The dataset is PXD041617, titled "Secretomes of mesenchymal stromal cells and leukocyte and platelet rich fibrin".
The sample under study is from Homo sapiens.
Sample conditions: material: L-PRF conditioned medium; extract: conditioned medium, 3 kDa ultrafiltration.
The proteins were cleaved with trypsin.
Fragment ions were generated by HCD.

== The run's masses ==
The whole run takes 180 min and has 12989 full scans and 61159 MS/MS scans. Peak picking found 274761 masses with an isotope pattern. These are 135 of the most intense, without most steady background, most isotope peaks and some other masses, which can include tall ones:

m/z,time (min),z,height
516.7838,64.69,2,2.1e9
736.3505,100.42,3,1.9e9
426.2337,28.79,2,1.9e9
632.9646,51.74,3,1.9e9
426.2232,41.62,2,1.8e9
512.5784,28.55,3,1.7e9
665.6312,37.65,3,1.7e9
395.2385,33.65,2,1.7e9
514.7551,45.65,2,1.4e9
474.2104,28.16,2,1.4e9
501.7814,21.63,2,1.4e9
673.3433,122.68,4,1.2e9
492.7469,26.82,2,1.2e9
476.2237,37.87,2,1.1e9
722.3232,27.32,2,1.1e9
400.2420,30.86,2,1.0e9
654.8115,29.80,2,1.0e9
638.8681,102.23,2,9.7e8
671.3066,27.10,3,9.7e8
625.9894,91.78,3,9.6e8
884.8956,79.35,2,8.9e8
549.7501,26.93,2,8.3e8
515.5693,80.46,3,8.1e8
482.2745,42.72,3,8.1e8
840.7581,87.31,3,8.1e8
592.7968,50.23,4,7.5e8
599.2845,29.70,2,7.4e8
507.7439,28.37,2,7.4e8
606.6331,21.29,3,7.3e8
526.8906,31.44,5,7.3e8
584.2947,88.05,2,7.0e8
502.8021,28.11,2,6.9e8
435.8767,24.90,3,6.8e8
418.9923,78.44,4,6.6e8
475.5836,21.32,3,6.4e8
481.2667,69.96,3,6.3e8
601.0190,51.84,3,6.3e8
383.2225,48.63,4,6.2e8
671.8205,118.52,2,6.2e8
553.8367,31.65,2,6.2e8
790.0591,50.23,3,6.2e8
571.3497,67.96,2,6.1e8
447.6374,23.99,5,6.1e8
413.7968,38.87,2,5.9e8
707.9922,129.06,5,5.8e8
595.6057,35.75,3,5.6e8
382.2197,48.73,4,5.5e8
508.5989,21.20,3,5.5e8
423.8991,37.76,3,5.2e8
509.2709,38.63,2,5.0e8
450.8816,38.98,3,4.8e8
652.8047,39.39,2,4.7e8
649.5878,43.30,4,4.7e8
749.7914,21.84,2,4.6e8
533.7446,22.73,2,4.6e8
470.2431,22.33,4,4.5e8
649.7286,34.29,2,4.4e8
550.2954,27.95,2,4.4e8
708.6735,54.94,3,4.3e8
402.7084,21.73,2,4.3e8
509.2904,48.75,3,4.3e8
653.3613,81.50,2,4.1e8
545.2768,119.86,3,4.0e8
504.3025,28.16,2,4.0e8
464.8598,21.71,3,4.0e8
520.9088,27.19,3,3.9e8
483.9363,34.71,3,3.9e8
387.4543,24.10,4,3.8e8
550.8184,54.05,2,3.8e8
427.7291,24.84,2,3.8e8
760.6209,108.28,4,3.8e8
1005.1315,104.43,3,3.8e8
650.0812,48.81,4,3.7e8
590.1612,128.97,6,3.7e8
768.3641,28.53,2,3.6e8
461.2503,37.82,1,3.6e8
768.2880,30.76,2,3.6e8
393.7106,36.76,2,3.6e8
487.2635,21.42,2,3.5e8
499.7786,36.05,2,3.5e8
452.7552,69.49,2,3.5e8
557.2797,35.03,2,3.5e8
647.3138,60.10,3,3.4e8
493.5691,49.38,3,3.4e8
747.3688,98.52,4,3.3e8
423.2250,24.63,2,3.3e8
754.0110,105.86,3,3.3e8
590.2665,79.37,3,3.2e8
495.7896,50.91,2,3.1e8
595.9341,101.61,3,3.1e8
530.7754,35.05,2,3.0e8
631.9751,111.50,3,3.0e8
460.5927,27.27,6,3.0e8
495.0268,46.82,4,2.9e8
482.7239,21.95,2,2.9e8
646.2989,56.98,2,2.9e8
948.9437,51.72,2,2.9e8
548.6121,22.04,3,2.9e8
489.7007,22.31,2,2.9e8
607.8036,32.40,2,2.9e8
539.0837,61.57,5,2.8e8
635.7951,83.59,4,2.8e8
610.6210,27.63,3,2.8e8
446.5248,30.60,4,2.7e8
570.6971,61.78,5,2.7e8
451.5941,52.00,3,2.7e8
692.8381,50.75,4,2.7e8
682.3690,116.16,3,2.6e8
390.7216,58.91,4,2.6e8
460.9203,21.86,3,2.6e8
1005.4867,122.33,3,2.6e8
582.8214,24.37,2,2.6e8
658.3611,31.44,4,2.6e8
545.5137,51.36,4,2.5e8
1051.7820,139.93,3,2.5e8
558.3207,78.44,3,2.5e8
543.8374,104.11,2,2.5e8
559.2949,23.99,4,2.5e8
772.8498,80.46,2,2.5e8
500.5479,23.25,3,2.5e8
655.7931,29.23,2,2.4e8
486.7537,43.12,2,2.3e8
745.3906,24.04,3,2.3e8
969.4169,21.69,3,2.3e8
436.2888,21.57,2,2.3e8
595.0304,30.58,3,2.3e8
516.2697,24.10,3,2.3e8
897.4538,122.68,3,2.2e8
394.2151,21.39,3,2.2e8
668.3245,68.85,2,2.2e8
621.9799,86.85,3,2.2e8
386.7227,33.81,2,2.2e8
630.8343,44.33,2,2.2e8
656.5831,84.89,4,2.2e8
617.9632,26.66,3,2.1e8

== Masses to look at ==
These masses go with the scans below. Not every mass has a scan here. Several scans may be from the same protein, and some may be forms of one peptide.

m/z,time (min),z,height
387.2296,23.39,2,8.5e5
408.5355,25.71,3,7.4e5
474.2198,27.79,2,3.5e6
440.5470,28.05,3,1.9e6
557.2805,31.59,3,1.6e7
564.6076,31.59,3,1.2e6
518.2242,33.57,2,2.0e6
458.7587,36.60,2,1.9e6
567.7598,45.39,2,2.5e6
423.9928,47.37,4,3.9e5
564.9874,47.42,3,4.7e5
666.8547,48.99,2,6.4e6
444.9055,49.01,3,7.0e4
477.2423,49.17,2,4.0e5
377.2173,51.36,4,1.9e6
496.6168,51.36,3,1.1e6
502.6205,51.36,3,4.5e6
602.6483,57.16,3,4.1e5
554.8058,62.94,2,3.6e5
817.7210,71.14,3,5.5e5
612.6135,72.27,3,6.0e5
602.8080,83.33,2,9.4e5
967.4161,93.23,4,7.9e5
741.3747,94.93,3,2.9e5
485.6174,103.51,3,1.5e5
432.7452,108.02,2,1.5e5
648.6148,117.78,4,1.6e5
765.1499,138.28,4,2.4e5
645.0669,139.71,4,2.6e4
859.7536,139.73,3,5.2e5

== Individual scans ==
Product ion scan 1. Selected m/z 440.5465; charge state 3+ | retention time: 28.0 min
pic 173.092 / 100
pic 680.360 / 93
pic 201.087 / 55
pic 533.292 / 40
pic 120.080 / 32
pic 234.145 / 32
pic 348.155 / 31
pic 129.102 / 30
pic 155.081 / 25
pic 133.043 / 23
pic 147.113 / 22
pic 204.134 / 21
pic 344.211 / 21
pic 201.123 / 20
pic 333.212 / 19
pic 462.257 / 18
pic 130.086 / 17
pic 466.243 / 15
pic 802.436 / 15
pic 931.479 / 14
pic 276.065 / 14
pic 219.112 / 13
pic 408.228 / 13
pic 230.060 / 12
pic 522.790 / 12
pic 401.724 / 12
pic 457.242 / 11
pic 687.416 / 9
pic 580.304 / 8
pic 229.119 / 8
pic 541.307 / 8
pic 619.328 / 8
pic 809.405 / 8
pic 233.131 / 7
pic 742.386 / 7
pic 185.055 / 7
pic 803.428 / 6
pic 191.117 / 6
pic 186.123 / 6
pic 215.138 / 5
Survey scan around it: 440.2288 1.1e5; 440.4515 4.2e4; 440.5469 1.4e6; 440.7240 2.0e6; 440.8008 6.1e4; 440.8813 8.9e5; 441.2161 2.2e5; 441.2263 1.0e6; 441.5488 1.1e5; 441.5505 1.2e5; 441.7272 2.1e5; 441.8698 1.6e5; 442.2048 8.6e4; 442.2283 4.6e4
Putative peptide: C(+57.02)DLEDERVVGK [0.99]
Source protein: Ras-related protein Rap-1b (RAP1B, P61224) (or a close relative)
Annotated peaks: 147.113 y1 +K | 204.134 y2 +G | 687.416 y6 | 344.211 y6^2 | 802.436 y7 +D | 401.724 y7^2 | 931.479 y8 +E | 466.243 y8^2 | 522.790 y9^2 +L | 580.304 y10^2 +D | 276.065 b2 +C(+57.02)D | 129.102 y1-H2O | 130.086 y1-NH3 | 186.123 y2-H2O | 457.242 y8-H2O^2 | 133.043 a1

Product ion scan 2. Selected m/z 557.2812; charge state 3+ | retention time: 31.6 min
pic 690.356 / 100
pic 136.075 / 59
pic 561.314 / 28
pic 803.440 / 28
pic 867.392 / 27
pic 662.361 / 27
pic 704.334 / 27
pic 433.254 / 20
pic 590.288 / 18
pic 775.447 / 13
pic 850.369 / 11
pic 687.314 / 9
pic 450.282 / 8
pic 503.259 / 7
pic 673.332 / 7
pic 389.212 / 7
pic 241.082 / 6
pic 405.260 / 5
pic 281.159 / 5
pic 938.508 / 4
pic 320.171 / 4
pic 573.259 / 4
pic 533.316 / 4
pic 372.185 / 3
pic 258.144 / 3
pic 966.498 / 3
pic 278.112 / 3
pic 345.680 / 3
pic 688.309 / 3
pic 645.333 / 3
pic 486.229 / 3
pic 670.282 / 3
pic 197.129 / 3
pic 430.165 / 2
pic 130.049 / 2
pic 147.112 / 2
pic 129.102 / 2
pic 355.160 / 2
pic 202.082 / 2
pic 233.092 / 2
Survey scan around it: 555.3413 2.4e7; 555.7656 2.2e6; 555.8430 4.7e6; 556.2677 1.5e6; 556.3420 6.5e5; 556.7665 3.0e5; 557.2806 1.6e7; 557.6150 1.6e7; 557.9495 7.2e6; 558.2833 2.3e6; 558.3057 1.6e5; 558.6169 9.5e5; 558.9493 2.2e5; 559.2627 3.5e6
Putative peptide: QQDETHKLESWLR [0.90]
Source protein: Testis-expressed protein 10 (TEX10, Q9NXF1)
Annotated peaks: 561.314 y4 | 281.159 y4^2 | 690.356 y5 +E | 345.680 y5^2 | 803.440 y6 +L | 867.392 b7 | 673.332 y5-NH3 | 850.369 b7-NH3

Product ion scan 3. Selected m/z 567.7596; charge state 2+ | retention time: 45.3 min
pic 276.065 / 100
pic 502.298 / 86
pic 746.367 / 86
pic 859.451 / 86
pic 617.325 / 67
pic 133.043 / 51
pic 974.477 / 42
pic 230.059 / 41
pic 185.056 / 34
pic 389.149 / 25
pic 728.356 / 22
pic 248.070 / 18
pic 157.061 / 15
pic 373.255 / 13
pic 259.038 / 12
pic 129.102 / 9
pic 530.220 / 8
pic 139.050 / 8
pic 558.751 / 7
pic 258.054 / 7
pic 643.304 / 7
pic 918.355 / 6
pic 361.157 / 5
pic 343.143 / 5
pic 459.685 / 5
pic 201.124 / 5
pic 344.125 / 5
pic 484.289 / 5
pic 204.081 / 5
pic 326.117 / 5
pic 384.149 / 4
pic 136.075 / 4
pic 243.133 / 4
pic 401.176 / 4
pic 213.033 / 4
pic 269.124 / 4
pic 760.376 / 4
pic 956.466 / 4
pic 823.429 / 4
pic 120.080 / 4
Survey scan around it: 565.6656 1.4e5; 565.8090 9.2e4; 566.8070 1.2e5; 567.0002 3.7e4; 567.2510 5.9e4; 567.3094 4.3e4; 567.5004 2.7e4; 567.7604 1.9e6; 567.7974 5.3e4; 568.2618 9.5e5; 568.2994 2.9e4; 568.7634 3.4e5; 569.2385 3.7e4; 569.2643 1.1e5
Against scan 1, the neutral mass is about 185.11 Da lighter. Recurring here: scan 1's b2. Moved by the same mass: scan 1's y6 to 502.298 (y4 here), y7 to 617.325 (y5 here), y8 to 746.367 (y6 here).
Putative peptide: C(+57.02)DLEDERVV [0.99]
Source protein: Ras-related protein Rap-1b (RAP1B, P61224) (or a close relative)
Annotated peaks: 373.255 y3 +RVV | 502.298 y4 +E | 617.325 y5 +D | 746.367 y6 +E | 859.451 y7 +L | 974.477 y8 +D | 276.065 b2 +C(+57.02)D | 389.149 b3 +L | 918.355 b7 | 459.685 b7^2 | 484.289 y4-H2O | 728.356 y6-H2O | 956.466 y8-H2O | 258.054 b2-H2O | 133.043 a1 | 248.070 a2 | 361.157 a3 | 558.751 parent-H2O^2 | 243.133 internal LE | 401.176 internal DER | 530.220 internal EDER

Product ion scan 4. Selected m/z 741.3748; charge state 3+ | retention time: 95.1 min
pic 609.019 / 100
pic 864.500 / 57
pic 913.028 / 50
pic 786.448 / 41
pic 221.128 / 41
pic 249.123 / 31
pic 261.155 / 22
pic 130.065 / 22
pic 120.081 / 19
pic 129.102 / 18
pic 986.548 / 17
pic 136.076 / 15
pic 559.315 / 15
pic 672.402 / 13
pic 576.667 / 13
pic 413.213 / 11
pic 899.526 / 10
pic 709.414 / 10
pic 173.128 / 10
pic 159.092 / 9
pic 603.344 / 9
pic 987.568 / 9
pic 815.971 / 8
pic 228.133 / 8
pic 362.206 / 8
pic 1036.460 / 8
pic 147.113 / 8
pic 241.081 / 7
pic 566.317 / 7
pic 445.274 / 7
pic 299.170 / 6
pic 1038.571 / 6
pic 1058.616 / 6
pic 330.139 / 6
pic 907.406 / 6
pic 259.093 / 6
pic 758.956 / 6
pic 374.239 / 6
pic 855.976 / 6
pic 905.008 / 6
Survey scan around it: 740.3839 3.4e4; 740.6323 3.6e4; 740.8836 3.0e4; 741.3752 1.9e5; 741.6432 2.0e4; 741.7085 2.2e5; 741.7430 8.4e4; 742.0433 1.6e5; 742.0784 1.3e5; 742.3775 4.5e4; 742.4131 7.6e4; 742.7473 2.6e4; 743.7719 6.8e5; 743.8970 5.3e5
Putative peptide: TFLSGGQSEEEASINLNAINK [0.90]
Source protein: Fructose-bisphosphate aldolase A (ALDOA, P04075)
Annotated peaks: 147.113 y1 +K | 261.155 y2 +N | 374.239 y3 +I | 445.274 y4 +A | 559.315 y5 +N | 672.402 y6 +L | 786.448 y7 +N | 899.526 y8 +I | 986.548 y9 +S | 249.123 b2 +TF | 362.206 b3 +L | 907.406 b9 | 1036.460 b10 +E | 129.102 y1-H2O | 221.128 a2 | 299.170 internal LNA | 330.139 internal SGGQ | 413.213 internal NLNA | 120.081 imm F

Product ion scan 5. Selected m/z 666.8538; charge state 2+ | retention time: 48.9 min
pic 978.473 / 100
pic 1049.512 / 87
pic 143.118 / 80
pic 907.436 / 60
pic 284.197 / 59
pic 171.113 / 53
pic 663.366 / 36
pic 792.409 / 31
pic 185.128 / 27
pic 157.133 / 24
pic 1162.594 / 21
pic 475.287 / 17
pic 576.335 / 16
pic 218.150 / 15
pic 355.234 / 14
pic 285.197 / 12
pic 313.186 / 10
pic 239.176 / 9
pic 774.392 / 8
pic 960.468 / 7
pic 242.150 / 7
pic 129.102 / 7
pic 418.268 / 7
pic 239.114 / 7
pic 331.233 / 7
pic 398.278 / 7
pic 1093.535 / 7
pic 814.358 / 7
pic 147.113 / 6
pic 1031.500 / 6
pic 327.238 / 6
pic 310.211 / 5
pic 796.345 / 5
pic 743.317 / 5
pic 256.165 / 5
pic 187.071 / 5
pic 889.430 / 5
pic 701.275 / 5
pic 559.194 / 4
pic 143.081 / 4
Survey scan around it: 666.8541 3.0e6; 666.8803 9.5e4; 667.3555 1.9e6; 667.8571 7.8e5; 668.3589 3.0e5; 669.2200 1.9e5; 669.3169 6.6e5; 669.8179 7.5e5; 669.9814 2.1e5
Putative peptide: GILAADESTGSIAK [0.99]
Source protein: Fructose-bisphosphate aldolase A (ALDOA, P04075)
Annotated peaks: 147.113 y1 +K | 218.150 y2 +A | 331.233 y3 +I | 418.268 y4 +S | 475.287 y5 +G | 576.335 y6 +T | 663.366 y7 +S | 792.409 y8 +E | 907.436 y9 +D | 978.473 y10 +A | 1049.512 y11 +A | 1162.594 y12 +L | 171.113 b2 +GI | 284.197 b3 +L | 355.234 b4 +A | 129.102 y1-H2O | 774.392 y8-H2O | 889.430 y9-H2O | 960.468 y10-H2O | 1031.500 y11-H2O | 143.118 a2 | 327.238 a4 | 143.081 internal AA | 157.133 internal LA-CO | 185.128 internal LA | 187.071 internal AD | 256.165 internal LAA

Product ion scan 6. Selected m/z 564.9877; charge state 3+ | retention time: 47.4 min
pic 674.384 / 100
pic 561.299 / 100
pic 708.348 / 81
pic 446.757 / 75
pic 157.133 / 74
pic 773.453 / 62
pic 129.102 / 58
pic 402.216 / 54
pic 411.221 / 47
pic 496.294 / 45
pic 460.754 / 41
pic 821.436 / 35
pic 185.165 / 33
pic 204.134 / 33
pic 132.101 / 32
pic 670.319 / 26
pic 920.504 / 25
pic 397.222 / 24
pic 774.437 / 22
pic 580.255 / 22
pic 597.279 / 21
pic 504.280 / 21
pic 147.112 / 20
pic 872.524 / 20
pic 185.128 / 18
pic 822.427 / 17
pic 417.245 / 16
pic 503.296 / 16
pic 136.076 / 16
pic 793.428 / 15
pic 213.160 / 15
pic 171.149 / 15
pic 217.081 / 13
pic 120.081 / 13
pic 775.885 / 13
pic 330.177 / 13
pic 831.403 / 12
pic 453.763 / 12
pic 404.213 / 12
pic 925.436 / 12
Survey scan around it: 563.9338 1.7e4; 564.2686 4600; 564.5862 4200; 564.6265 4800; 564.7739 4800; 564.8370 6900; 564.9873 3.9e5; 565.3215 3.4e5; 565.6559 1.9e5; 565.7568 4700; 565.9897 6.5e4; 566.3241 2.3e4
Putative peptide: MREYKLVVLGSGGVGK [0.99]
Source protein: Ras-related protein Rap-1b (RAP1B, P61224) (or a close relative)
Annotated peaks: 147.112 y1 +K | 204.134 y2 +G | 417.245 y5 +GGV | 504.280 y6 +S | 561.299 y7 +G | 674.384 y8 +L | 773.453 y9 +V | 872.524 y10 +V | 580.255 b4 | 708.348 b5 +K | 821.436 b6 +L | 411.221 b6^2 | 920.504 b7 +V | 460.754 b7^2 | 129.102 y1-H2O | 402.216 b6-H2O^2 | 185.165 internal LV-CO | 213.160 internal LV | 136.076 imm Y

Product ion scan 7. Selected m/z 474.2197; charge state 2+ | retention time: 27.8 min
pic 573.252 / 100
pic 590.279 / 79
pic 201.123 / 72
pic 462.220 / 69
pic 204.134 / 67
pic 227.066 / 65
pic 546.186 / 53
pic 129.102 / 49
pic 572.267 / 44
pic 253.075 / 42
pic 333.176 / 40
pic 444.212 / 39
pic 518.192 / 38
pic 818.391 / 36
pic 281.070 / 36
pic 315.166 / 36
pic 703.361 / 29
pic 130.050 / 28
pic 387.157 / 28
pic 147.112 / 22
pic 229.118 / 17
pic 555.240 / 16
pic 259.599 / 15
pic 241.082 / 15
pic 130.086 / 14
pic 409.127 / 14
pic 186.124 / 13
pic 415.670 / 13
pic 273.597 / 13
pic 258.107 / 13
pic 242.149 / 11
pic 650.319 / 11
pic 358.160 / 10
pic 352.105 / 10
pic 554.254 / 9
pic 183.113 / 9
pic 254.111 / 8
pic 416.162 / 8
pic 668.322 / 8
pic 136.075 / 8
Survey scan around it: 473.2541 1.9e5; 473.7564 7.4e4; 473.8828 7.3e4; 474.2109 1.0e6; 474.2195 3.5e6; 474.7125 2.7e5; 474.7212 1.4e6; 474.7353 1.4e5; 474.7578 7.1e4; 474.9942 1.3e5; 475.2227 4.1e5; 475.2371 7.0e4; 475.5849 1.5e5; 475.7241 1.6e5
Putative peptide: (+42.01)-SDLQEEGK [0.99]
Source protein: Beta-parvin (PARVB, Q9HBI1)
Annotated peaks: 147.112 y1 +K | 204.134 y2 +G | 333.176 y3 +E | 462.220 y4 +E | 590.279 y5 +Q | 703.361 y6 +L | 818.391 y7 +D | 130.050 b1 +(+42.01)-S | 358.160 b3 +DL | 129.102 y1-H2O | 130.086 y1-NH3 | 186.124 y2-H2O | 315.166 y3-H2O | 444.212 y4-H2O | 572.267 y5-H2O | 573.252 y5-NH3 | 227.066 b2-H2O | 201.123 internal DL-CO | 229.118 internal DL | 242.149 internal LQ | 258.107 internal QE

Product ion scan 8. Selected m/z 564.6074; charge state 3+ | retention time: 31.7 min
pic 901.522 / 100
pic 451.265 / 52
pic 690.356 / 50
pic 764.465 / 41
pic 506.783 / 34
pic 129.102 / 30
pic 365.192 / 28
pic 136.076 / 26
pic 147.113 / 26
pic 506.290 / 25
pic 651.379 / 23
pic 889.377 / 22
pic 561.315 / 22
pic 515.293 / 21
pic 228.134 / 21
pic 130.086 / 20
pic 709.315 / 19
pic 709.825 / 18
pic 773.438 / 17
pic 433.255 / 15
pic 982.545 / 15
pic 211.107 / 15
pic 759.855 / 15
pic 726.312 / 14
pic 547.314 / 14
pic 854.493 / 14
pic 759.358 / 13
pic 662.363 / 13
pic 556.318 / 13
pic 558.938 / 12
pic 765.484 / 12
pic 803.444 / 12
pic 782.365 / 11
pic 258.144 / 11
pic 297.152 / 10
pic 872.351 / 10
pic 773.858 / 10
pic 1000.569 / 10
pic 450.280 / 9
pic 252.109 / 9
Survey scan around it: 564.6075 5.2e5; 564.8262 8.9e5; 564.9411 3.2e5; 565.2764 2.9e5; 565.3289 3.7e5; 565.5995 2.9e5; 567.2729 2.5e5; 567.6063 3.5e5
Putative peptide: QQDETHKLESWLR and a sodium ion in place of a proton (+21.982 Da), position not fixed by the fragments [0.40]; alternatively QPNEHHTWNGTSRK [0.20]
More than one peptide fits the precursor and some of the fragments.
Source protein: Testis-expressed protein 10 (TEX10, Q9NXF1), if the peptide is right
Annotated peaks (best match): 561.315 y4 | 690.356 y5 +E | 803.444 y6 +L | 889.377 b7 | 759.358 b12^2 | 773.858 y12-NH3^2 | 872.351 b7-NH3 | 558.938 parent-NH3^3 | 759.855 b12^2 M+1

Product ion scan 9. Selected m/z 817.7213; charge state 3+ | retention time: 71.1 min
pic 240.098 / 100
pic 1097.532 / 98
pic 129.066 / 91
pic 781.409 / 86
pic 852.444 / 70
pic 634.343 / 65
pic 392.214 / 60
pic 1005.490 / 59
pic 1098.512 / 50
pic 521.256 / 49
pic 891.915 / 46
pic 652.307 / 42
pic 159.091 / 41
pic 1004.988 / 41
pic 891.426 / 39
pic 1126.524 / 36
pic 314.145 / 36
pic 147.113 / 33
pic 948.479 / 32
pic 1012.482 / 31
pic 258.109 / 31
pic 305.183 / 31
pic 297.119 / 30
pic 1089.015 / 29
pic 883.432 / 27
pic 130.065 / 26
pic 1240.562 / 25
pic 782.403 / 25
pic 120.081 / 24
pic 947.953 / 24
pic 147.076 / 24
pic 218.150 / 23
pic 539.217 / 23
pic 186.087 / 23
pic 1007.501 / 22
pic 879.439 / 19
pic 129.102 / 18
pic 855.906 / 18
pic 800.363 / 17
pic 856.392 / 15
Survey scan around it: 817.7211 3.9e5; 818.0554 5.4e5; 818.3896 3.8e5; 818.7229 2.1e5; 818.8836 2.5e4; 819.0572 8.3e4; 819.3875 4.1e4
Putative peptide: EQGQNLARQWNNC(+57.02)AFLESSAK [0.99]
Source protein: Ras-related protein Rap-1b (RAP1B, P61224) (or a close relative)
Annotated peaks: 147.113 y1 +K | 218.150 y2 +A | 305.183 y3 +S | 392.214 y4 +S | 521.256 y5 +E | 634.343 y6 +L | 781.409 y7 +F | 852.444 y8 +A | 1012.482 y9 +C(+57.02) | 1126.524 y10 +N | 1240.562 y11 +N | 855.906 y14^2 +RQW | 891.426 y15^2 +A | 1004.988 y17^2 +NL | 1097.532 y19^2 +GQ | 258.109 b2 +EQ | 800.363 b13^2 | 129.102 y1-H2O | 1089.015 y19-NH3^2 | 240.098 b2-H2O | 297.119 b3-H2O | 539.217 b5-H2O | 652.307 b6-H2O | 879.439 b8-H2O | 1007.501 b9-H2O | 186.087 internal QG | 314.145 internal QGQ | 120.081 imm F | 159.091 imm W | 1005.490 y17^2 M+1

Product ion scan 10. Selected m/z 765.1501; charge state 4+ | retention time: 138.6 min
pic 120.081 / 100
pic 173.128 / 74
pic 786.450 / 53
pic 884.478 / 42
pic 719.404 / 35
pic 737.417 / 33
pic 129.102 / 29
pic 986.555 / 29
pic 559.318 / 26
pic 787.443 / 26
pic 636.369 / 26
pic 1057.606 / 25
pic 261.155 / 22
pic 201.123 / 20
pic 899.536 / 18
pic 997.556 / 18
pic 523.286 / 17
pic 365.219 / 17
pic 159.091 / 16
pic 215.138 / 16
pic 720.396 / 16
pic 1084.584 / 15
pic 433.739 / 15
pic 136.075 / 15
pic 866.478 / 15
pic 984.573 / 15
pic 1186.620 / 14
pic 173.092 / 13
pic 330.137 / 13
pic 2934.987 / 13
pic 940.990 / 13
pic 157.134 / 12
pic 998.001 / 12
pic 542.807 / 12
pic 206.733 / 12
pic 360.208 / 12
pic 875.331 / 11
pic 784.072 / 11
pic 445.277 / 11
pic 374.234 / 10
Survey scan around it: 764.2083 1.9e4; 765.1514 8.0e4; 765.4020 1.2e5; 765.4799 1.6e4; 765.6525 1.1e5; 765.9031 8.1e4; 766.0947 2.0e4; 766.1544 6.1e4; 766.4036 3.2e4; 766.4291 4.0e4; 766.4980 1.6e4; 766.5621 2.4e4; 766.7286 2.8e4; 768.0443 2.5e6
Relative to scan 4, this peptide measures about 835.47 Da heavier. The peaks in common include that scan's y2, y3, y4, y5, y7, y8 and y9. Shifted by that mass: that scan's b2 to 1084.584 (b11 here).
Putative peptide: TVPPAVTGITFLSGGQSEEEASINLNAINK [0.90]
Source protein: Fructose-bisphosphate aldolase A (ALDOA, P04075)
Annotated peaks: 261.155 y2 +NK | 374.234 y3 +I | 445.277 y4 +A | 559.318 y5 +N | 786.450 y7 +NL | 899.536 y8 +I | 986.555 y9 +S | 1057.606 y10 +A | 1186.620 y11 +E | 201.123 b2 +TV | 1084.584 b11 | 129.102 y1-H2O | 173.128 a2 | 215.138 internal IT | 330.137 internal SGGQ | 365.219 internal VPPA | 523.286 internal PPAVTG | 120.081 imm F

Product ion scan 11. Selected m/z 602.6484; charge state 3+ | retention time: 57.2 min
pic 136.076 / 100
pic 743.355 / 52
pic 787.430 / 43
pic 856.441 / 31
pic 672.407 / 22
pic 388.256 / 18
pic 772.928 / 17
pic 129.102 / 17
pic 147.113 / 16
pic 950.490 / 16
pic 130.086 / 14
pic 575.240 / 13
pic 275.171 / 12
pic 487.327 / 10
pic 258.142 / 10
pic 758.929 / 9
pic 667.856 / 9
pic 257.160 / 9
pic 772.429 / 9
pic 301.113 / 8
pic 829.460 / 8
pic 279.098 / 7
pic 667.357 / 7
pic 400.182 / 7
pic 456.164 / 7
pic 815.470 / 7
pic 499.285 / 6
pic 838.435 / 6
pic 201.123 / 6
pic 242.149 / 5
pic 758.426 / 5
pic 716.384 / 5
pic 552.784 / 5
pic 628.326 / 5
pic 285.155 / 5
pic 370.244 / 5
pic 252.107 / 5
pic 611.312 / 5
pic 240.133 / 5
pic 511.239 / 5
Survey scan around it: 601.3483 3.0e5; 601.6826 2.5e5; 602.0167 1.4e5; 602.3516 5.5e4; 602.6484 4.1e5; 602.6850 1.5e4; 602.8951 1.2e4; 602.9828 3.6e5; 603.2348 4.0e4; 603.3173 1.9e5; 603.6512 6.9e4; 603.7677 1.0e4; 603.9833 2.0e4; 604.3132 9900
Putative peptide: KQLEEDLYDGQVLQK [0.99]
Source protein: Beta-parvin (PARVB, Q9HBI1)
Annotated peaks: 147.113 y1 +K | 275.171 y2 +Q | 388.256 y3 +L | 487.327 y4 +V | 672.407 y6 +GQ | 787.430 y7 +D | 950.490 y8 +Y | 257.160 b2 +KQ | 370.244 b3 +L | 499.285 b4 +E | 628.326 b5 +E | 743.355 b6 +D | 856.441 b7 +L | 129.102 y1-H2O | 130.086 y1-NH3 | 258.142 y2-NH3 | 240.133 b2-NH3 | 838.435 b7-H2O | 242.149 internal QL | 279.098 internal YD | 285.155 internal GQV | 301.113 internal DGQ | 400.182 internal DGQV | 136.076 imm Y

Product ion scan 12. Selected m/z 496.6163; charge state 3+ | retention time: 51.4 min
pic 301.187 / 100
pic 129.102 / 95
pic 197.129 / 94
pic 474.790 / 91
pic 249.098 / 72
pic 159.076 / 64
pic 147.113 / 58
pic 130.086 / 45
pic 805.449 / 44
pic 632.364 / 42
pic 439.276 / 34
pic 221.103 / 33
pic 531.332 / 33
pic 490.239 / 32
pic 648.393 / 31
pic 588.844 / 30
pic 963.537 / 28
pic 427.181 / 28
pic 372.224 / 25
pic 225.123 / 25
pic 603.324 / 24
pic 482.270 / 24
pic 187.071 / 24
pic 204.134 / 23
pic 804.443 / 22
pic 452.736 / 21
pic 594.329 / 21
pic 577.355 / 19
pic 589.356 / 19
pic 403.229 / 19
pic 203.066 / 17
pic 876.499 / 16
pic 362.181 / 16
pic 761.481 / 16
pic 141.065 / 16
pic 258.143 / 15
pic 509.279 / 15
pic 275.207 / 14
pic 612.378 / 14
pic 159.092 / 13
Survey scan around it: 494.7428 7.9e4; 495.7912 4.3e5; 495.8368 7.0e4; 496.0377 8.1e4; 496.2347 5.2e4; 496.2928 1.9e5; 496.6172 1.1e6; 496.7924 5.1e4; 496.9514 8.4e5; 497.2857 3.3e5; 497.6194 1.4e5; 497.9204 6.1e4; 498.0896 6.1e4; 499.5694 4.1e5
Putative peptide: (-18.01)-ELSDIAHRIVAPGK [0.75]
Source protein: Fructose-bisphosphate aldolase A (ALDOA, P04075), if the peptide is right
Annotated peaks: 147.113 y1 +K | 204.134 y2 +G | 301.187 y3 +P | 372.224 y4 +A | 439.276 y8^2 | 474.790 y9^2 +A | 531.332 y10^2 +I | 588.844 y11^2 +D | 632.364 y12^2 +S | 225.123 b2 +(-18.01)-EL | 427.181 b4 +SD | 452.736 b8^2 | 509.279 b9^2 +I | 594.329 b11^2 +VA | 129.102 y1-H2O | 130.086 y1-NH3 | 197.129 a2 | 203.066 internal SD

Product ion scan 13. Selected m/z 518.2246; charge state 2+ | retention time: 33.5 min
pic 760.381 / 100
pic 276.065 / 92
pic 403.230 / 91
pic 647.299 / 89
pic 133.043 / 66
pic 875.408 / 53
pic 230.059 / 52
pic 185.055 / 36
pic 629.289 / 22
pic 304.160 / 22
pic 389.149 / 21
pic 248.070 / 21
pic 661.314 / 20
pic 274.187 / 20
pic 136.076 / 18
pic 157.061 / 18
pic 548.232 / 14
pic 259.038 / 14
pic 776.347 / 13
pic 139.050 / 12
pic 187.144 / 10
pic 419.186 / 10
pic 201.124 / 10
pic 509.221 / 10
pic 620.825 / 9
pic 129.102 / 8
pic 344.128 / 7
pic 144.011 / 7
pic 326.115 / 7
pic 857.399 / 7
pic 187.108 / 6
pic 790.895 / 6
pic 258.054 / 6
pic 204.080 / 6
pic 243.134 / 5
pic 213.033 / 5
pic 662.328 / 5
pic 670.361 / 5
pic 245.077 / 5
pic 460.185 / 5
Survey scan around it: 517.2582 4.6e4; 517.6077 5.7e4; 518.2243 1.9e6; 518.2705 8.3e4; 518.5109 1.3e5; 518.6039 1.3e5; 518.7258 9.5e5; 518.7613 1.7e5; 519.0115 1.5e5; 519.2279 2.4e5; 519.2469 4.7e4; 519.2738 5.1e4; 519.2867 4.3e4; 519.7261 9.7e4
Relative to scan 3, the neutral mass is about 99.07 Da lighter. The peaks in common include scan 3's b2 and b3. Shifted by that mass: that scan's y3 to 274.187 (y2 here), y4 to 403.230 (y3 here), y6 to 647.299 (y5 here), y7 to 760.381 (y6 here), y8 to 875.408 (y7 here).
Putative peptide: C(+57.02)DLEDERV [0.99]
Source protein: Ras-related protein Rap-1b (RAP1B, P61224) (or a close relative)
Annotated peaks: 274.187 y2 +RV | 403.230 y3 +E | 647.299 y5 +ED | 760.381 y6 +L | 875.408 y7 +D | 276.065 b2 +C(+57.02)D | 389.149 b3 +L | 629.289 y5-H2O | 857.399 y7-H2O | 258.054 b2-H2O | 133.043 a1 | 248.070 a2 | 509.221 parent-H2O^2 | 243.134 internal LE | 245.077 internal ED

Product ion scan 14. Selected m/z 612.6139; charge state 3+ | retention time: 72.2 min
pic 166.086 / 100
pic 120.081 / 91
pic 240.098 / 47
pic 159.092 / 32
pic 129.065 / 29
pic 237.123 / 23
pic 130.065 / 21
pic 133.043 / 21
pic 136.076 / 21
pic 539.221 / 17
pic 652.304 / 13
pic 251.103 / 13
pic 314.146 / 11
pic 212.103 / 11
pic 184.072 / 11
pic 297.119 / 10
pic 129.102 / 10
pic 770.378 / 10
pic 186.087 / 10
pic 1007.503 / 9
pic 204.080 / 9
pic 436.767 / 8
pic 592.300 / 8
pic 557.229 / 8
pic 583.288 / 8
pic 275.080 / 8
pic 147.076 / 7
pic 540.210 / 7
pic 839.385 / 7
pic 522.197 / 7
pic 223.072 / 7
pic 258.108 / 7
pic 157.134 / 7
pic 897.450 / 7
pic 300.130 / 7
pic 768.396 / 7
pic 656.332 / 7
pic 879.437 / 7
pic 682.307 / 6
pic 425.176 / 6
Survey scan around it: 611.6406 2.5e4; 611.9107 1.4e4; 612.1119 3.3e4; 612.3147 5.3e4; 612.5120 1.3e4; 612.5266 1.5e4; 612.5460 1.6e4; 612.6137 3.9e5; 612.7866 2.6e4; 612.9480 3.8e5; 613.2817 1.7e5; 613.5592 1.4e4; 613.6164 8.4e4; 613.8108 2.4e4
Relative to scan 9, the neutral mass is about 615.32 Da lighter. Recurring here: scan 9's b2. Moved by the same mass: that scan's y7 to 166.086 (y1 here), y8 to 237.123 (y2 here).
Putative peptide: EQGQNLARQWNNC(+57.02)AF [0.90]
Source protein: Ras-related protein Rap-1b (RAP1B, P61224) (or a close relative)
Annotated peaks: 166.086 y1 +F | 237.123 y2 +A | 258.108 b2 +EQ | 557.229 b5 +GQN | 897.450 b8 +LAR | 240.098 b2-H2O | 297.119 b3-H2O | 425.176 b4-H2O | 539.221 b5-H2O | 652.304 b6-H2O | 879.437 b8-H2O | 1007.503 b9-H2O | 186.087 internal QG | 275.080 internal NC(+57.02) | 300.130 internal GQN | 314.146 internal QGQ | 120.081 imm F | 133.043 imm C(cam) | 159.092 imm W

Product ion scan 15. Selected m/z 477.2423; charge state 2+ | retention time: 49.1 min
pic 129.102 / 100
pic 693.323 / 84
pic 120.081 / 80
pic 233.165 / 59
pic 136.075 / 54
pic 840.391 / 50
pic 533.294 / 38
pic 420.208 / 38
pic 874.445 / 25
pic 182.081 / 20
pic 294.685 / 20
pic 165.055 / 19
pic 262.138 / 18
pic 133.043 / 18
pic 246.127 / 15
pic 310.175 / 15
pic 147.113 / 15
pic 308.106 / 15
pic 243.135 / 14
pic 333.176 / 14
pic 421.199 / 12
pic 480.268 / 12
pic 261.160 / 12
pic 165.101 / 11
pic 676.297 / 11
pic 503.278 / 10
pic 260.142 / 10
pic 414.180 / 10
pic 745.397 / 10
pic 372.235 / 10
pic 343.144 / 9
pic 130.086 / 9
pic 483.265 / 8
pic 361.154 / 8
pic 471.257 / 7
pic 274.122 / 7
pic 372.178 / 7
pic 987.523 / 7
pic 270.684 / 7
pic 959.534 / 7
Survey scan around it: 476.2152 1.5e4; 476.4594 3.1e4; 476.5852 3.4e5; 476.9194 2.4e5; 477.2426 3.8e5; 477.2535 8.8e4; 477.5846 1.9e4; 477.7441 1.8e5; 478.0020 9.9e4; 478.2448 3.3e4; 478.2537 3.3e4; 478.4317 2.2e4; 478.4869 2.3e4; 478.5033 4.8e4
Putative peptide: IFC(+57.02)LSADK [0.99]
Source protein: Destrin (DSTN, P60981)
Annotated peaks: 147.113 y1 +K | 262.138 y2 +D | 333.176 y3 +A | 420.208 y4 +S | 533.294 y5 +L | 693.323 y6 +C(+57.02) | 840.391 y7 +F | 261.160 b2 +IF | 129.102 y1-H2O | 130.086 y1-NH3 | 676.297 y6-NH3 | 233.165 a2 | 246.127 internal C(+57.02)L-CO | 274.122 internal C(+57.02)L | 308.106 internal FC(+57.02) | 343.144 internal C(+57.02)LS-H2O | 361.154 internal C(+57.02)LS | 120.081 imm F | 133.043 imm C(cam)

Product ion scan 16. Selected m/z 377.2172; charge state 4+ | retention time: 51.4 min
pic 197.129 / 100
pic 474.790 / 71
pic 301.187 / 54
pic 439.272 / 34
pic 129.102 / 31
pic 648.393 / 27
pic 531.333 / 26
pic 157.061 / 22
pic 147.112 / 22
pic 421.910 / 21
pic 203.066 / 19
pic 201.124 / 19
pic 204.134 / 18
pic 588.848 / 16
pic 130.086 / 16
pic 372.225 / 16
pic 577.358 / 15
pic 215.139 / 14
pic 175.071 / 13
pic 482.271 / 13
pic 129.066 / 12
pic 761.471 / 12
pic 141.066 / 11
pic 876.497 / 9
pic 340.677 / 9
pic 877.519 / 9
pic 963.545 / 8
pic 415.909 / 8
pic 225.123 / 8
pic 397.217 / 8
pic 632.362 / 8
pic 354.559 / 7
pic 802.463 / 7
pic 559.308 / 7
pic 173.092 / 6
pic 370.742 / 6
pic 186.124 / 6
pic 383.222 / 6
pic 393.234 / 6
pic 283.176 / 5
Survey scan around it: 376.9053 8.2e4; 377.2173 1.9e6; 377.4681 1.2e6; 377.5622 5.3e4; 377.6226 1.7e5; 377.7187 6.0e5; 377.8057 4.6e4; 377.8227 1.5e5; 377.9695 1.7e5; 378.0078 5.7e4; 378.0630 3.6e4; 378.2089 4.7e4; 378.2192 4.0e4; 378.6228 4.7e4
Putative peptide: ELSDIAHRIVAPGK [0.99]
Source protein: Fructose-bisphosphate aldolase A (ALDOA, P04075)
Annotated peaks: 147.112 y1 +K | 204.134 y2 +G | 301.187 y3 +P | 372.225 y4 +A | 370.742 y7^2 +RIV | 439.272 y8^2 +H | 474.790 y9^2 +A | 531.333 y10^2 +I | 354.559 y10^3 | 588.848 y11^2 +D | 632.362 y12^2 +S | 421.910 y12^3 | 129.102 y1-H2O | 130.086 y1-NH3 | 186.124 y2-H2O | 283.176 y3-H2O | 225.123 b2-H2O | 559.308 b10-NH3^2 | 215.139 a2 | 175.071 internal SD-CO | 201.124 internal LS | 203.066 internal SD

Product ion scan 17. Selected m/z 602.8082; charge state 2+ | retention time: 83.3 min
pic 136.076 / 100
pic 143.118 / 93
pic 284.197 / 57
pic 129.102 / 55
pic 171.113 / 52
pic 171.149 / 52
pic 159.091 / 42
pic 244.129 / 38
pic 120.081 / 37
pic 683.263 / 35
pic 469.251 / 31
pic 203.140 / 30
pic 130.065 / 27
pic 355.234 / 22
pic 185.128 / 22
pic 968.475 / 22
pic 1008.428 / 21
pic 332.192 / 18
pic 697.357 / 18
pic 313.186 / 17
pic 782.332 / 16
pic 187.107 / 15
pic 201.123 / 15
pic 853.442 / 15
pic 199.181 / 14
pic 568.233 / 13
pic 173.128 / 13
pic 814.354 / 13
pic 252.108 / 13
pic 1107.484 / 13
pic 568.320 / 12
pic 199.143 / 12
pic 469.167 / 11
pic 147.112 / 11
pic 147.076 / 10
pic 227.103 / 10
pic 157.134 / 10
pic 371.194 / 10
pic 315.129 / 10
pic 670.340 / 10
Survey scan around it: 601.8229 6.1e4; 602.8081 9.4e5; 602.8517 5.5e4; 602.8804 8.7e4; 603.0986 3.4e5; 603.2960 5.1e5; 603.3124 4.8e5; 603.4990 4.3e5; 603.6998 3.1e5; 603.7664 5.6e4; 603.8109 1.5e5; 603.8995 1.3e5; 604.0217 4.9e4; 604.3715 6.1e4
Against scan 5, the neutral mass is about 128.09 Da lighter. Shared peaks include that scan's b2, b3 and b4. Moved by the same mass: that scan's y3 to 203.140 (y2 here).
Putative peptide: GILAADESTGSIA [0.80]
Source protein: Fructose-bisphosphate aldolase A (ALDOA, P04075), if the peptide is right
Annotated peaks: 203.140 y2 +IA | 171.113 b2 +GI | 284.197 b3 +L | 355.234 b4 +A | 670.340 b7 +ADE | 185.128 y2-H2O | 143.118 a2 | 371.194 internal LAAD

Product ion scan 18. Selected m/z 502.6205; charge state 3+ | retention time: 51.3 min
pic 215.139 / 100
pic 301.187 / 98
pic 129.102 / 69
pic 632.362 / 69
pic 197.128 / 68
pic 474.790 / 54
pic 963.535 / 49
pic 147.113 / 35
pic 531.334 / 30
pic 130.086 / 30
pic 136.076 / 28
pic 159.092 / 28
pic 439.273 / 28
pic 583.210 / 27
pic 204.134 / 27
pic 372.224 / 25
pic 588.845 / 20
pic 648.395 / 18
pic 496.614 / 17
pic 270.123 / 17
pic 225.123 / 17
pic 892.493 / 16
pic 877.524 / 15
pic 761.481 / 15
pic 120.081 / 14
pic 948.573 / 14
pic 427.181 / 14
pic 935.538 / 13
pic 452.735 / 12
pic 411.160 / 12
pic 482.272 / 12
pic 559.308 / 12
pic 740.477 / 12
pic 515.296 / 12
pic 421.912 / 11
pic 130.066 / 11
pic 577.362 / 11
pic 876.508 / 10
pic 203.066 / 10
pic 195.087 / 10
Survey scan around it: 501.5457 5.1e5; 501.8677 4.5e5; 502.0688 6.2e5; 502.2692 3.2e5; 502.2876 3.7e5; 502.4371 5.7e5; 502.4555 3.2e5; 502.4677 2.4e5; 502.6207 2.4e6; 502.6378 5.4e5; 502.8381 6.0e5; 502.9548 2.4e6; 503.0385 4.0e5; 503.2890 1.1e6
Same neutral mass as scan 16, at another charge and at about the same time. Recurring here: scan 16's y3, y4, y8^2, y9^2, y10^2, y11^2, y12^2 and y12^3.
Putative peptide: ELSDIAHRIVAPGK [0.99]
Source protein: Fructose-bisphosphate aldolase A (ALDOA, P04075)
Annotated peaks: 147.113 y1 +K | 204.134 y2 +G | 301.187 y3 +P | 372.224 y4 +A | 740.477 y7 +RIV | 439.273 y8^2 +H | 948.573 y9 +A | 474.790 y9^2 | 531.334 y10^2 +I | 588.845 y11^2 +D | 632.362 y12^2 +S | 421.912 y12^3 | 129.102 y1-H2O | 130.086 y1-NH3 | 225.123 b2-H2O | 427.181 b4-H2O | 452.735 b8-H2O^2 | 559.308 b10-NH3^2 | 215.139 a2 | 496.614 parent-H2O^3 | 203.066 internal SD

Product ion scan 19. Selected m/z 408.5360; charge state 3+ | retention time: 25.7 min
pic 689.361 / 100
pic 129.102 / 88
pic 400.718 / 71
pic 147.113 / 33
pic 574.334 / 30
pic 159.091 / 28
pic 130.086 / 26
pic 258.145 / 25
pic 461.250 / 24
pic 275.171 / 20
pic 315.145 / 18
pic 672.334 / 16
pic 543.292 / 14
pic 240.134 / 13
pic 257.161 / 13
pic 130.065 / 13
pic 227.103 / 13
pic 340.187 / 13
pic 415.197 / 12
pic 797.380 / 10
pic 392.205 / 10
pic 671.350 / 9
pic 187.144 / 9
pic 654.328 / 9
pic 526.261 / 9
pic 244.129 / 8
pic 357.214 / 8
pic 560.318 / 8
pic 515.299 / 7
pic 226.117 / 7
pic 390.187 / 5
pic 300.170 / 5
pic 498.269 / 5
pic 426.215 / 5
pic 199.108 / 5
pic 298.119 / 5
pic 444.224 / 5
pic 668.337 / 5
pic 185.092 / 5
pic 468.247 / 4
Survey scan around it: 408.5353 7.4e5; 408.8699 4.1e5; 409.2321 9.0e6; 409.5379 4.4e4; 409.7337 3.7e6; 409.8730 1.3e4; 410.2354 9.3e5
Putative peptide: DPTIEDSYRK [0.65]
Source protein: Ras-related protein Rap-1b (RAP1B, P61224) (or a close relative), if the peptide is right
Annotated peaks: 147.113 y1 +K | 668.337 y5 | 797.380 y6 +E | 129.102 y1-H2O | 130.086 y1-NH3 | 390.187 y6-H2O^2 | 185.092 a2

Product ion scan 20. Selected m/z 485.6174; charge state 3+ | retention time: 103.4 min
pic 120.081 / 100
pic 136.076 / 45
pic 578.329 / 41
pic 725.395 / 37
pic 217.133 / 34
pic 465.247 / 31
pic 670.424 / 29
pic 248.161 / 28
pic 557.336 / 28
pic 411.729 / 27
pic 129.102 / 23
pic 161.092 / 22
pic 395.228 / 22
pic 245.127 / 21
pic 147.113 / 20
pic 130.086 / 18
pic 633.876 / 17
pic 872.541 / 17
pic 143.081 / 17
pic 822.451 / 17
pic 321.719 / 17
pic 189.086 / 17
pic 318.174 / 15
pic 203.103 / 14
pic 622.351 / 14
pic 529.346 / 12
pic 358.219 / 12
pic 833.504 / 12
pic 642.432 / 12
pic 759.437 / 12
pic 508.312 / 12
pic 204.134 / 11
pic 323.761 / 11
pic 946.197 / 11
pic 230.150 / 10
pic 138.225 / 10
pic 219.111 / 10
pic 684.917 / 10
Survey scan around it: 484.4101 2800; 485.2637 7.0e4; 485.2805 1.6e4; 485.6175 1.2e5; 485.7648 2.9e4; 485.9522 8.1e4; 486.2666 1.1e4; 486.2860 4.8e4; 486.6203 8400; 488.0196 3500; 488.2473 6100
Putative peptide: STLRVLYNLFTK [0.99]
Source protein: Beta-parvin (PARVB, Q9HBI1) (or a close relative)
Annotated peaks: 147.113 y1 +K | 248.161 y2 +T | 395.228 y3 +F | 508.312 y4 +L | 622.351 y5 +N | 633.876 y10^2 | 189.086 b2 +ST | 557.336 b5 +LRV | 670.424 b6 +L | 833.504 b7 +Y | 129.102 y1-H2O | 130.086 y1-NH3 | 230.150 y2-H2O | 161.092 a2 | 529.346 a5 | 642.432 a6 | 120.081 imm F | 136.076 imm Y
Another precursor seems to contribute: FPFLFNGK, 2+, precursor 485.26. Ions: 204.134 y2 | 245.127 b2 | 318.174 y3 | 465.247 y4 | 578.329 y5 | 725.395 y6 | 822.451 y7

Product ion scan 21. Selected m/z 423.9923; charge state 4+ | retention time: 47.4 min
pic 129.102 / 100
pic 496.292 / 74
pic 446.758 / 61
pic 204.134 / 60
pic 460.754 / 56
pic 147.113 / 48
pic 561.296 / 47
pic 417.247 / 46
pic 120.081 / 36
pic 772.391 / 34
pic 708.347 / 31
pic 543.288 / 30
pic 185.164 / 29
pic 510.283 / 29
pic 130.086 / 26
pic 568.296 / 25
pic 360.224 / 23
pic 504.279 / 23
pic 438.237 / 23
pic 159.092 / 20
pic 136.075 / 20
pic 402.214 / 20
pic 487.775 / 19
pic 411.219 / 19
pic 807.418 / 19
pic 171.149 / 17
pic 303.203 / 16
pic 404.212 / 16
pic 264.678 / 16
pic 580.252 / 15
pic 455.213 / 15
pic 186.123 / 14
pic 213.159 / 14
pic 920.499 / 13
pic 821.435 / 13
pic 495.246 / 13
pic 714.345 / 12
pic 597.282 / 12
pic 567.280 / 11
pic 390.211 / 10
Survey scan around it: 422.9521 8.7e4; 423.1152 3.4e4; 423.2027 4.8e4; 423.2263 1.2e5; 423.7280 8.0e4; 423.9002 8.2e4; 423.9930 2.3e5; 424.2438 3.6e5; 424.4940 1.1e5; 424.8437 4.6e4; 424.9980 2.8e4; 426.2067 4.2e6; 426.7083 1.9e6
The same neutral mass as scan 6, in a different charge state and at about the same time. Recurring here: scan 6's b6^2, b7, b7^2, y1, y2, y5, y6 and y7.
Putative peptide: MREYKLVVLGSGGVGK [0.99]
Source protein: Ras-related protein Rap-1b (RAP1B, P61224) (or a close relative)
Annotated peaks: 147.113 y1 +K | 204.134 y2 +G | 303.203 y3 +V | 360.224 y4 +G | 417.247 y5 +G | 504.279 y6 +S | 561.296 y7 +G | 580.252 b4 | 708.347 b5 +K | 821.435 b6 +L | 411.219 b6^2 | 920.499 b7 +V | 460.754 b7^2 | 510.283 b8^2 +V | 129.102 y1-H2O | 130.086 y1-NH3 | 186.123 y2-H2O | 543.288 y7-H2O | 402.214 b6-H2O^2 | 185.164 internal LV-CO | 213.159 internal LV | 136.075 imm Y

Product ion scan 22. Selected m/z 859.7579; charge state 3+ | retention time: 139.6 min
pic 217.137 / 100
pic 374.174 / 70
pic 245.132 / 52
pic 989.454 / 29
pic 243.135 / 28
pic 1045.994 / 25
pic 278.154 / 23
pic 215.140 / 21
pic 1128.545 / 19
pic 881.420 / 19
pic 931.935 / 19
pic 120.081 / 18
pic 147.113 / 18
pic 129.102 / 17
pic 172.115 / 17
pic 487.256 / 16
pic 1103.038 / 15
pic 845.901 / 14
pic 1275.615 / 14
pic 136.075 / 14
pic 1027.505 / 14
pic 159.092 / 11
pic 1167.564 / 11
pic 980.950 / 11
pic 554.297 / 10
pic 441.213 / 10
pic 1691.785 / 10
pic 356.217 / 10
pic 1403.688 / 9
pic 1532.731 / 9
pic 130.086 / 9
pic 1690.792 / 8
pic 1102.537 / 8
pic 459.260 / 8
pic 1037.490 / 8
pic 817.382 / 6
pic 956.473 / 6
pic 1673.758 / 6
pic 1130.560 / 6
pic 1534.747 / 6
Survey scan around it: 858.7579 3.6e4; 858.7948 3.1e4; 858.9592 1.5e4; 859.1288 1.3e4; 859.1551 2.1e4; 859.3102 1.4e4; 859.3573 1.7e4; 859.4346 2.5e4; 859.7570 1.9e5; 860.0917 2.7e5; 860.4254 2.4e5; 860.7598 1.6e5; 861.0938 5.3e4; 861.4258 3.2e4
Putative peptide: MLEILDTAGTEQFTAMRDLYMK [0.90]
Source protein: Ras-related protein Rap-1b (RAP1B, P61224) (or a close relative)
Annotated peaks: 147.113 y1 +K | 278.154 y2 +M | 441.213 y3 +Y | 554.297 y4 +L | 956.473 y7 +MRD | 1027.505 y8 +A | 1128.545 y9 +T | 1275.615 y10 +F | 1403.688 y11 +Q | 1532.731 y12 +E | 817.382 y13^2 +T | 1690.792 y14 +G | 845.901 y14^2 | 881.420 y15^2 +A | 931.935 y16^2 +T | 989.454 y17^2 +D | 1045.994 y18^2 +L | 1102.537 y19^2 +I | 245.132 b2 +ML | 374.174 b3 +E | 487.256 b4 +I | 129.102 y1-H2O | 130.086 y1-NH3 | 1673.758 y14-NH3 | 980.950 y17-NH3^2 | 1037.490 y18-NH3^2 | 217.137 a2 | 459.260 a4 | 215.140 internal LE-CO | 243.135 internal LE | 356.217 internal LEI | 120.081 imm F | 136.075 imm Y | 1103.038 y19^2 M+1 | 1691.785 y14 M+1

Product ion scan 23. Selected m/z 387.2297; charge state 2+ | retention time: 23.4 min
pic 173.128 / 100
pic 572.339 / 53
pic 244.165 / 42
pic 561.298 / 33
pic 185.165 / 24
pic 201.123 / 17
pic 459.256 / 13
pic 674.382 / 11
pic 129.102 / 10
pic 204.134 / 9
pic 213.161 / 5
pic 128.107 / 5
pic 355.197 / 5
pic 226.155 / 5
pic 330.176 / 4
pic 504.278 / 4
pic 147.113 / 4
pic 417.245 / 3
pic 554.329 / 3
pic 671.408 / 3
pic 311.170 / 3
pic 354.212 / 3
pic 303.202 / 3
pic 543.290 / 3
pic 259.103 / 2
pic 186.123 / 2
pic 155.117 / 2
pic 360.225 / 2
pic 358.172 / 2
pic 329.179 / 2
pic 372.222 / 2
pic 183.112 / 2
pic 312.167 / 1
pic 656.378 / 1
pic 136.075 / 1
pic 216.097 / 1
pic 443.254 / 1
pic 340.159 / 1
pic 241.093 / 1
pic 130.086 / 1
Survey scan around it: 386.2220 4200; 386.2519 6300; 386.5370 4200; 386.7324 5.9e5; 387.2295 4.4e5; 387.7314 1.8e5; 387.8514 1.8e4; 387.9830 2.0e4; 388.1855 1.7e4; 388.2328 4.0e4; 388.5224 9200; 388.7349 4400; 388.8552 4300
Relative to scan 21, the neutral mass is about 919.50 Da lighter. Recurring here: that scan's y1, y2, y3, y4, y5, y6 and y7.
Putative peptide: VLGSGGVGK [0.99]
Source protein: Ras-related protein Rap-1b (RAP1B, P61224) (or a close relative)
Annotated peaks: 147.113 y1 +K | 204.134 y2 +G | 303.202 y3 +V | 360.225 y4 +G | 417.245 y5 +G | 504.278 y6 +S | 561.298 y7 +G | 674.382 y8 +L | 213.161 b2 +VL | 129.102 y1-H2O | 130.086 y1-NH3 | 186.123 y2-H2O | 543.290 y7-H2O | 656.378 y8-H2O | 329.179 y8-NH3^2 | 185.165 a2 | 259.103 internal GSGG

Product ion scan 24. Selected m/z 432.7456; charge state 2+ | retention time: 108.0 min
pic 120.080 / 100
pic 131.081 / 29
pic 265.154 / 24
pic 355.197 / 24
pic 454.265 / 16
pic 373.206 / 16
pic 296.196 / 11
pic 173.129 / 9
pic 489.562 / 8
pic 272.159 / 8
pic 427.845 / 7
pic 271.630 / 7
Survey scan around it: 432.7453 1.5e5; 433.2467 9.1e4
Putative peptide: SALTVQFV [0.60]
Source protein: Ras-related protein Rap-1b (RAP1B, P61224) (or a close relative), if the peptide is right
Annotated peaks: 265.154 y2 +FV | 272.159 b3 +SAL | 373.206 b4 +T | 355.197 b4-H2O | 454.265 b5-H2O | 131.081 a2 | 120.080 imm F

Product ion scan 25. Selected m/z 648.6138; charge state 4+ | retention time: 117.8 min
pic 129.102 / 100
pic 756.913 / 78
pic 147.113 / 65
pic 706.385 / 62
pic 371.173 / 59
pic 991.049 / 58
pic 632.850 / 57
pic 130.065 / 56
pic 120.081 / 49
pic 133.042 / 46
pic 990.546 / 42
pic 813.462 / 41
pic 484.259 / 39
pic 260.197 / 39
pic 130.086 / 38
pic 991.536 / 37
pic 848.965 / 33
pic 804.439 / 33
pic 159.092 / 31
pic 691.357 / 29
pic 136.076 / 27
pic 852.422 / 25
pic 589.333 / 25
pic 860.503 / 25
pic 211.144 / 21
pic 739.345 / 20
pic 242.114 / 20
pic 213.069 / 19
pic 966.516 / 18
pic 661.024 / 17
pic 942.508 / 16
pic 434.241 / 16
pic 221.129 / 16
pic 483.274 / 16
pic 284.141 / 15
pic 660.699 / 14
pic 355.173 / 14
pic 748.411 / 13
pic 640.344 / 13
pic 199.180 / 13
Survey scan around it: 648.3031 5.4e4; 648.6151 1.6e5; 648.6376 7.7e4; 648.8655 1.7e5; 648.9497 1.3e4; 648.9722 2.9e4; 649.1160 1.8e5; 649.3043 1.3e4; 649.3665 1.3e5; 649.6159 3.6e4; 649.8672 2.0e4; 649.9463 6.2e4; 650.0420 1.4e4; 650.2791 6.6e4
Putative peptide: C(+57.02)PLLKPWALTFSYGRALQASALK [0.99]
Source protein: Fructose-bisphosphate aldolase A (ALDOA, P04075)
Annotated peaks: 147.113 y1 +K | 260.197 y2 +L | 589.333 y11^2 | 632.850 y12^2 +S | 706.385 y13^2 +F | 756.913 y14^2 +T | 813.462 y15^2 +L | 848.965 y16^2 +A | 990.546 y18^2 +PW | 660.699 y18^3 | 371.173 b3 +C(+57.02)PL | 484.259 b4 +L | 966.516 b8 | 129.102 y1-H2O | 130.086 y1-NH3 | 748.411 y14-NH3^2 | 804.439 y15-H2O^2 | 133.042 a1 | 211.144 internal PL | 284.141 internal PW | 355.173 internal PWA | 483.274 internal KPWA | 120.081 imm F | 136.076 imm Y | 159.092 imm W | 991.049 y18^2 M+1

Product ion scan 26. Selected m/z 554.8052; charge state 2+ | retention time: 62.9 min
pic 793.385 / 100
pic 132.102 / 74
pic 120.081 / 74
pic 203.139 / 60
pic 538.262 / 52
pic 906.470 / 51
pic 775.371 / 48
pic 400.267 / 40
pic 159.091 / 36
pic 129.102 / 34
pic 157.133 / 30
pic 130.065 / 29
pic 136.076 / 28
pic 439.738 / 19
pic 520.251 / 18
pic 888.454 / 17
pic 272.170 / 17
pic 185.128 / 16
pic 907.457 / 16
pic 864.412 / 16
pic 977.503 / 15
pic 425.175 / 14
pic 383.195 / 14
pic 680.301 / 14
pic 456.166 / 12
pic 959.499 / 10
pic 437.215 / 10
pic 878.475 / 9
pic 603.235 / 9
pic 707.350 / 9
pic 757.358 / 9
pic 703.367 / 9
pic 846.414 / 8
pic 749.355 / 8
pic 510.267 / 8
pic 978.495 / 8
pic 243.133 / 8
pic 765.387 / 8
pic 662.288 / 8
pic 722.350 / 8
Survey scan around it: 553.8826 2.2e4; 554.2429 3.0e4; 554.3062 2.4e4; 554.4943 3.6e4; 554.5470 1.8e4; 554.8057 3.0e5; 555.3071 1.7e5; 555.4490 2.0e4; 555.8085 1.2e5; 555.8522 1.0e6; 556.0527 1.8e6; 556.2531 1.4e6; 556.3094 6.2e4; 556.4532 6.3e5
Putative peptide: IGEHTPSALAI [0.99]
Source protein: Fructose-bisphosphate aldolase A (ALDOA, P04075)
Annotated peaks: 132.102 y1 +I | 203.139 y2 +A | 437.215 b4 | 538.262 b5 +T | 722.350 b7 +PS | 793.385 b8 +A | 906.470 b9 +L | 977.503 b10 +A | 185.128 y2-H2O | 520.251 b5-H2O | 775.371 b8-H2O | 888.454 b9-H2O | 959.499 b10-H2O | 510.267 a5 | 765.387 a8 | 878.475 a9 | 425.175 internal GEHT

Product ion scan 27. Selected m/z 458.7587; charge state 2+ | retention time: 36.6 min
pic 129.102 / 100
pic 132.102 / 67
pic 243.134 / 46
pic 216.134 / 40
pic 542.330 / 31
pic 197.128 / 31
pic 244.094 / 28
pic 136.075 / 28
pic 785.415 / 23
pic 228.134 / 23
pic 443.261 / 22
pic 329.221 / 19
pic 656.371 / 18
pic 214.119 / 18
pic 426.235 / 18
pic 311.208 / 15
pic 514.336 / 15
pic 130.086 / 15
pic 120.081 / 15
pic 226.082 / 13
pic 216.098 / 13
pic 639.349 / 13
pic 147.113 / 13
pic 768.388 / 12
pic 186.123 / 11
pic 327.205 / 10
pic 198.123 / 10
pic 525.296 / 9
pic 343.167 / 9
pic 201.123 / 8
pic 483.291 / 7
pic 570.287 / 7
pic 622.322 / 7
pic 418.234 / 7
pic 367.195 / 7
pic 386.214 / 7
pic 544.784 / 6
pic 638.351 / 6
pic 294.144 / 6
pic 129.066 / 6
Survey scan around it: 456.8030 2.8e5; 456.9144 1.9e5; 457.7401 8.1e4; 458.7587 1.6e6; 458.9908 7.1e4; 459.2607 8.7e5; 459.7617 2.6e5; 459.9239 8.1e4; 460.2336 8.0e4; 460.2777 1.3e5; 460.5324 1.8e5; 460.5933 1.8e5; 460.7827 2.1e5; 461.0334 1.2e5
Putative peptide: SKINVNEI [0.99]
Source protein: Ras-related protein Rap-1b (RAP1B, P61224) (or a close relative)
Annotated peaks: 132.102 y1 +I | 216.134 b2 +SK | 329.221 b3 +I | 443.261 b4 +N | 542.330 b5 +V | 656.371 b6 +N | 785.415 b7 +E | 243.134 y2-H2O | 570.287 y5-H2O | 198.123 b2-H2O | 311.208 b3-H2O | 426.235 b4-NH3 | 639.349 b6-NH3 | 768.388 b7-NH3 | 514.336 a5 | 186.123 internal NV-CO | 214.119 internal NV | 216.098 internal NE-CO | 226.082 internal NE-H2O | 228.134 internal IN | 244.094 internal NE | 327.205 internal INV

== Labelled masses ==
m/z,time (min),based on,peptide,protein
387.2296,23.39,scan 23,VLGSGGVGK,RAP1B (or a close relative)
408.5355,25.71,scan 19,DPTIEDSYRK (uncertain),"RAP1B (or a close relative), if the peptide is right"
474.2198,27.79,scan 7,(+42.01)-SDLQEEGK,PARVB
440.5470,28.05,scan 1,C(+57.02)DLEDERVVGK,RAP1B (or a close relative)
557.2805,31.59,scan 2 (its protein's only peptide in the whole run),QQDETHKLESWLR,TEX10 (rests on one peptide)
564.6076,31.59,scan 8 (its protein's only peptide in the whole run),"QQDETHKLESWLR plus a sodium ion in place of a proton (+21.982 Da), site not determined (only a guess)","TEX10, if the peptide is right (rests on one peptide)"
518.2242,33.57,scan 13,C(+57.02)DLEDERV,RAP1B (or a close relative)
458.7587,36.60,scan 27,SKINVNEI,RAP1B (or a close relative)
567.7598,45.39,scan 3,C(+57.02)DLEDERVV,RAP1B (or a close relative)
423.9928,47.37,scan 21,MREYKLVVLGSGGVGK,RAP1B (or a close relative)
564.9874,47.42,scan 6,MREYKLVVLGSGGVGK,RAP1B (or a close relative)
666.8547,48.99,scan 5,GILAADESTGSIAK,ALDOA
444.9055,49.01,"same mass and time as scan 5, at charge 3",GILAADESTGSIAK,ALDOA
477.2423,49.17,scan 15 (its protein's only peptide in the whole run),IFC(+57.02)LSADK,DSTN (rests on one peptide)
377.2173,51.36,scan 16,ELSDIAHRIVAPGK,ALDOA
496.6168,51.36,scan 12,(-18.01)-ELSDIAHRIVAPGK (uncertain),"ALDOA, if the peptide is right"
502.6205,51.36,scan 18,ELSDIAHRIVAPGK,ALDOA
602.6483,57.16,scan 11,KQLEEDLYDGQVLQK,PARVB
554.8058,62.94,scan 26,IGEHTPSALAI,ALDOA
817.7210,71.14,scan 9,EQGQNLARQWNNC(+57.02)AFLESSAK,RAP1B (or a close relative)
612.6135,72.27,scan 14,EQGQNLARQWNNC(+57.02)AF,RAP1B (or a close relative)
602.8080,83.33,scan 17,GILAADESTGSIA (uncertain),"ALDOA, if the peptide is right"
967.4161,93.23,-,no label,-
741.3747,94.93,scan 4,TFLSGGQSEEEASINLNAINK,ALDOA
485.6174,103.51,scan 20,STLRVLYNLFTK,PARVB (or a close relative)
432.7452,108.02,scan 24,SALTVQFV (uncertain),"RAP1B (or a close relative), if the peptide is right"
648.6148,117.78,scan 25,C(+57.02)PLLKPWALTFSYGRALQASALK,ALDOA
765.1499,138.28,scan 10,TVPPAVTGITFLSGGQSEEEASINLNAINK,ALDOA
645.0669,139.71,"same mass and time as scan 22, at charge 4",MLEILDTAGTEQFTAMRDLYMK,RAP1B (or a close relative)
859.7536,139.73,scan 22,MLEILDTAGTEQFTAMRDLYMK,RAP1B (or a close relative)

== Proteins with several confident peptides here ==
- Scans 1, 3, 6, 9, 13, 14, 21, 22, 23 and 27: 9 peptides of Ras-related protein Rap-1b (RAP1B, P61224). These scans cover residues 1-16, 52-73 and 118-157 of its 184 residues. Each could also come from a close relative. Scans 19 and 24 may belong here too.
- Scans 4, 5, 10, 16, 18, 25 and 26: 6 peptides of Fructose-bisphosphate aldolase A (ALDOA, P04075). These scans cover residues 15-42, 154-164 and 260-312 of its 364 residues. Scans 12 and 17 may belong here too.
- Scans 7, 11 and 20: 3 peptides of Beta-parvin (PARVB, Q9HBI1). These scans cover residues 39-46, 109-123 and 348-359 of its 364 residues. 1 of the peptides could also come from a close relative.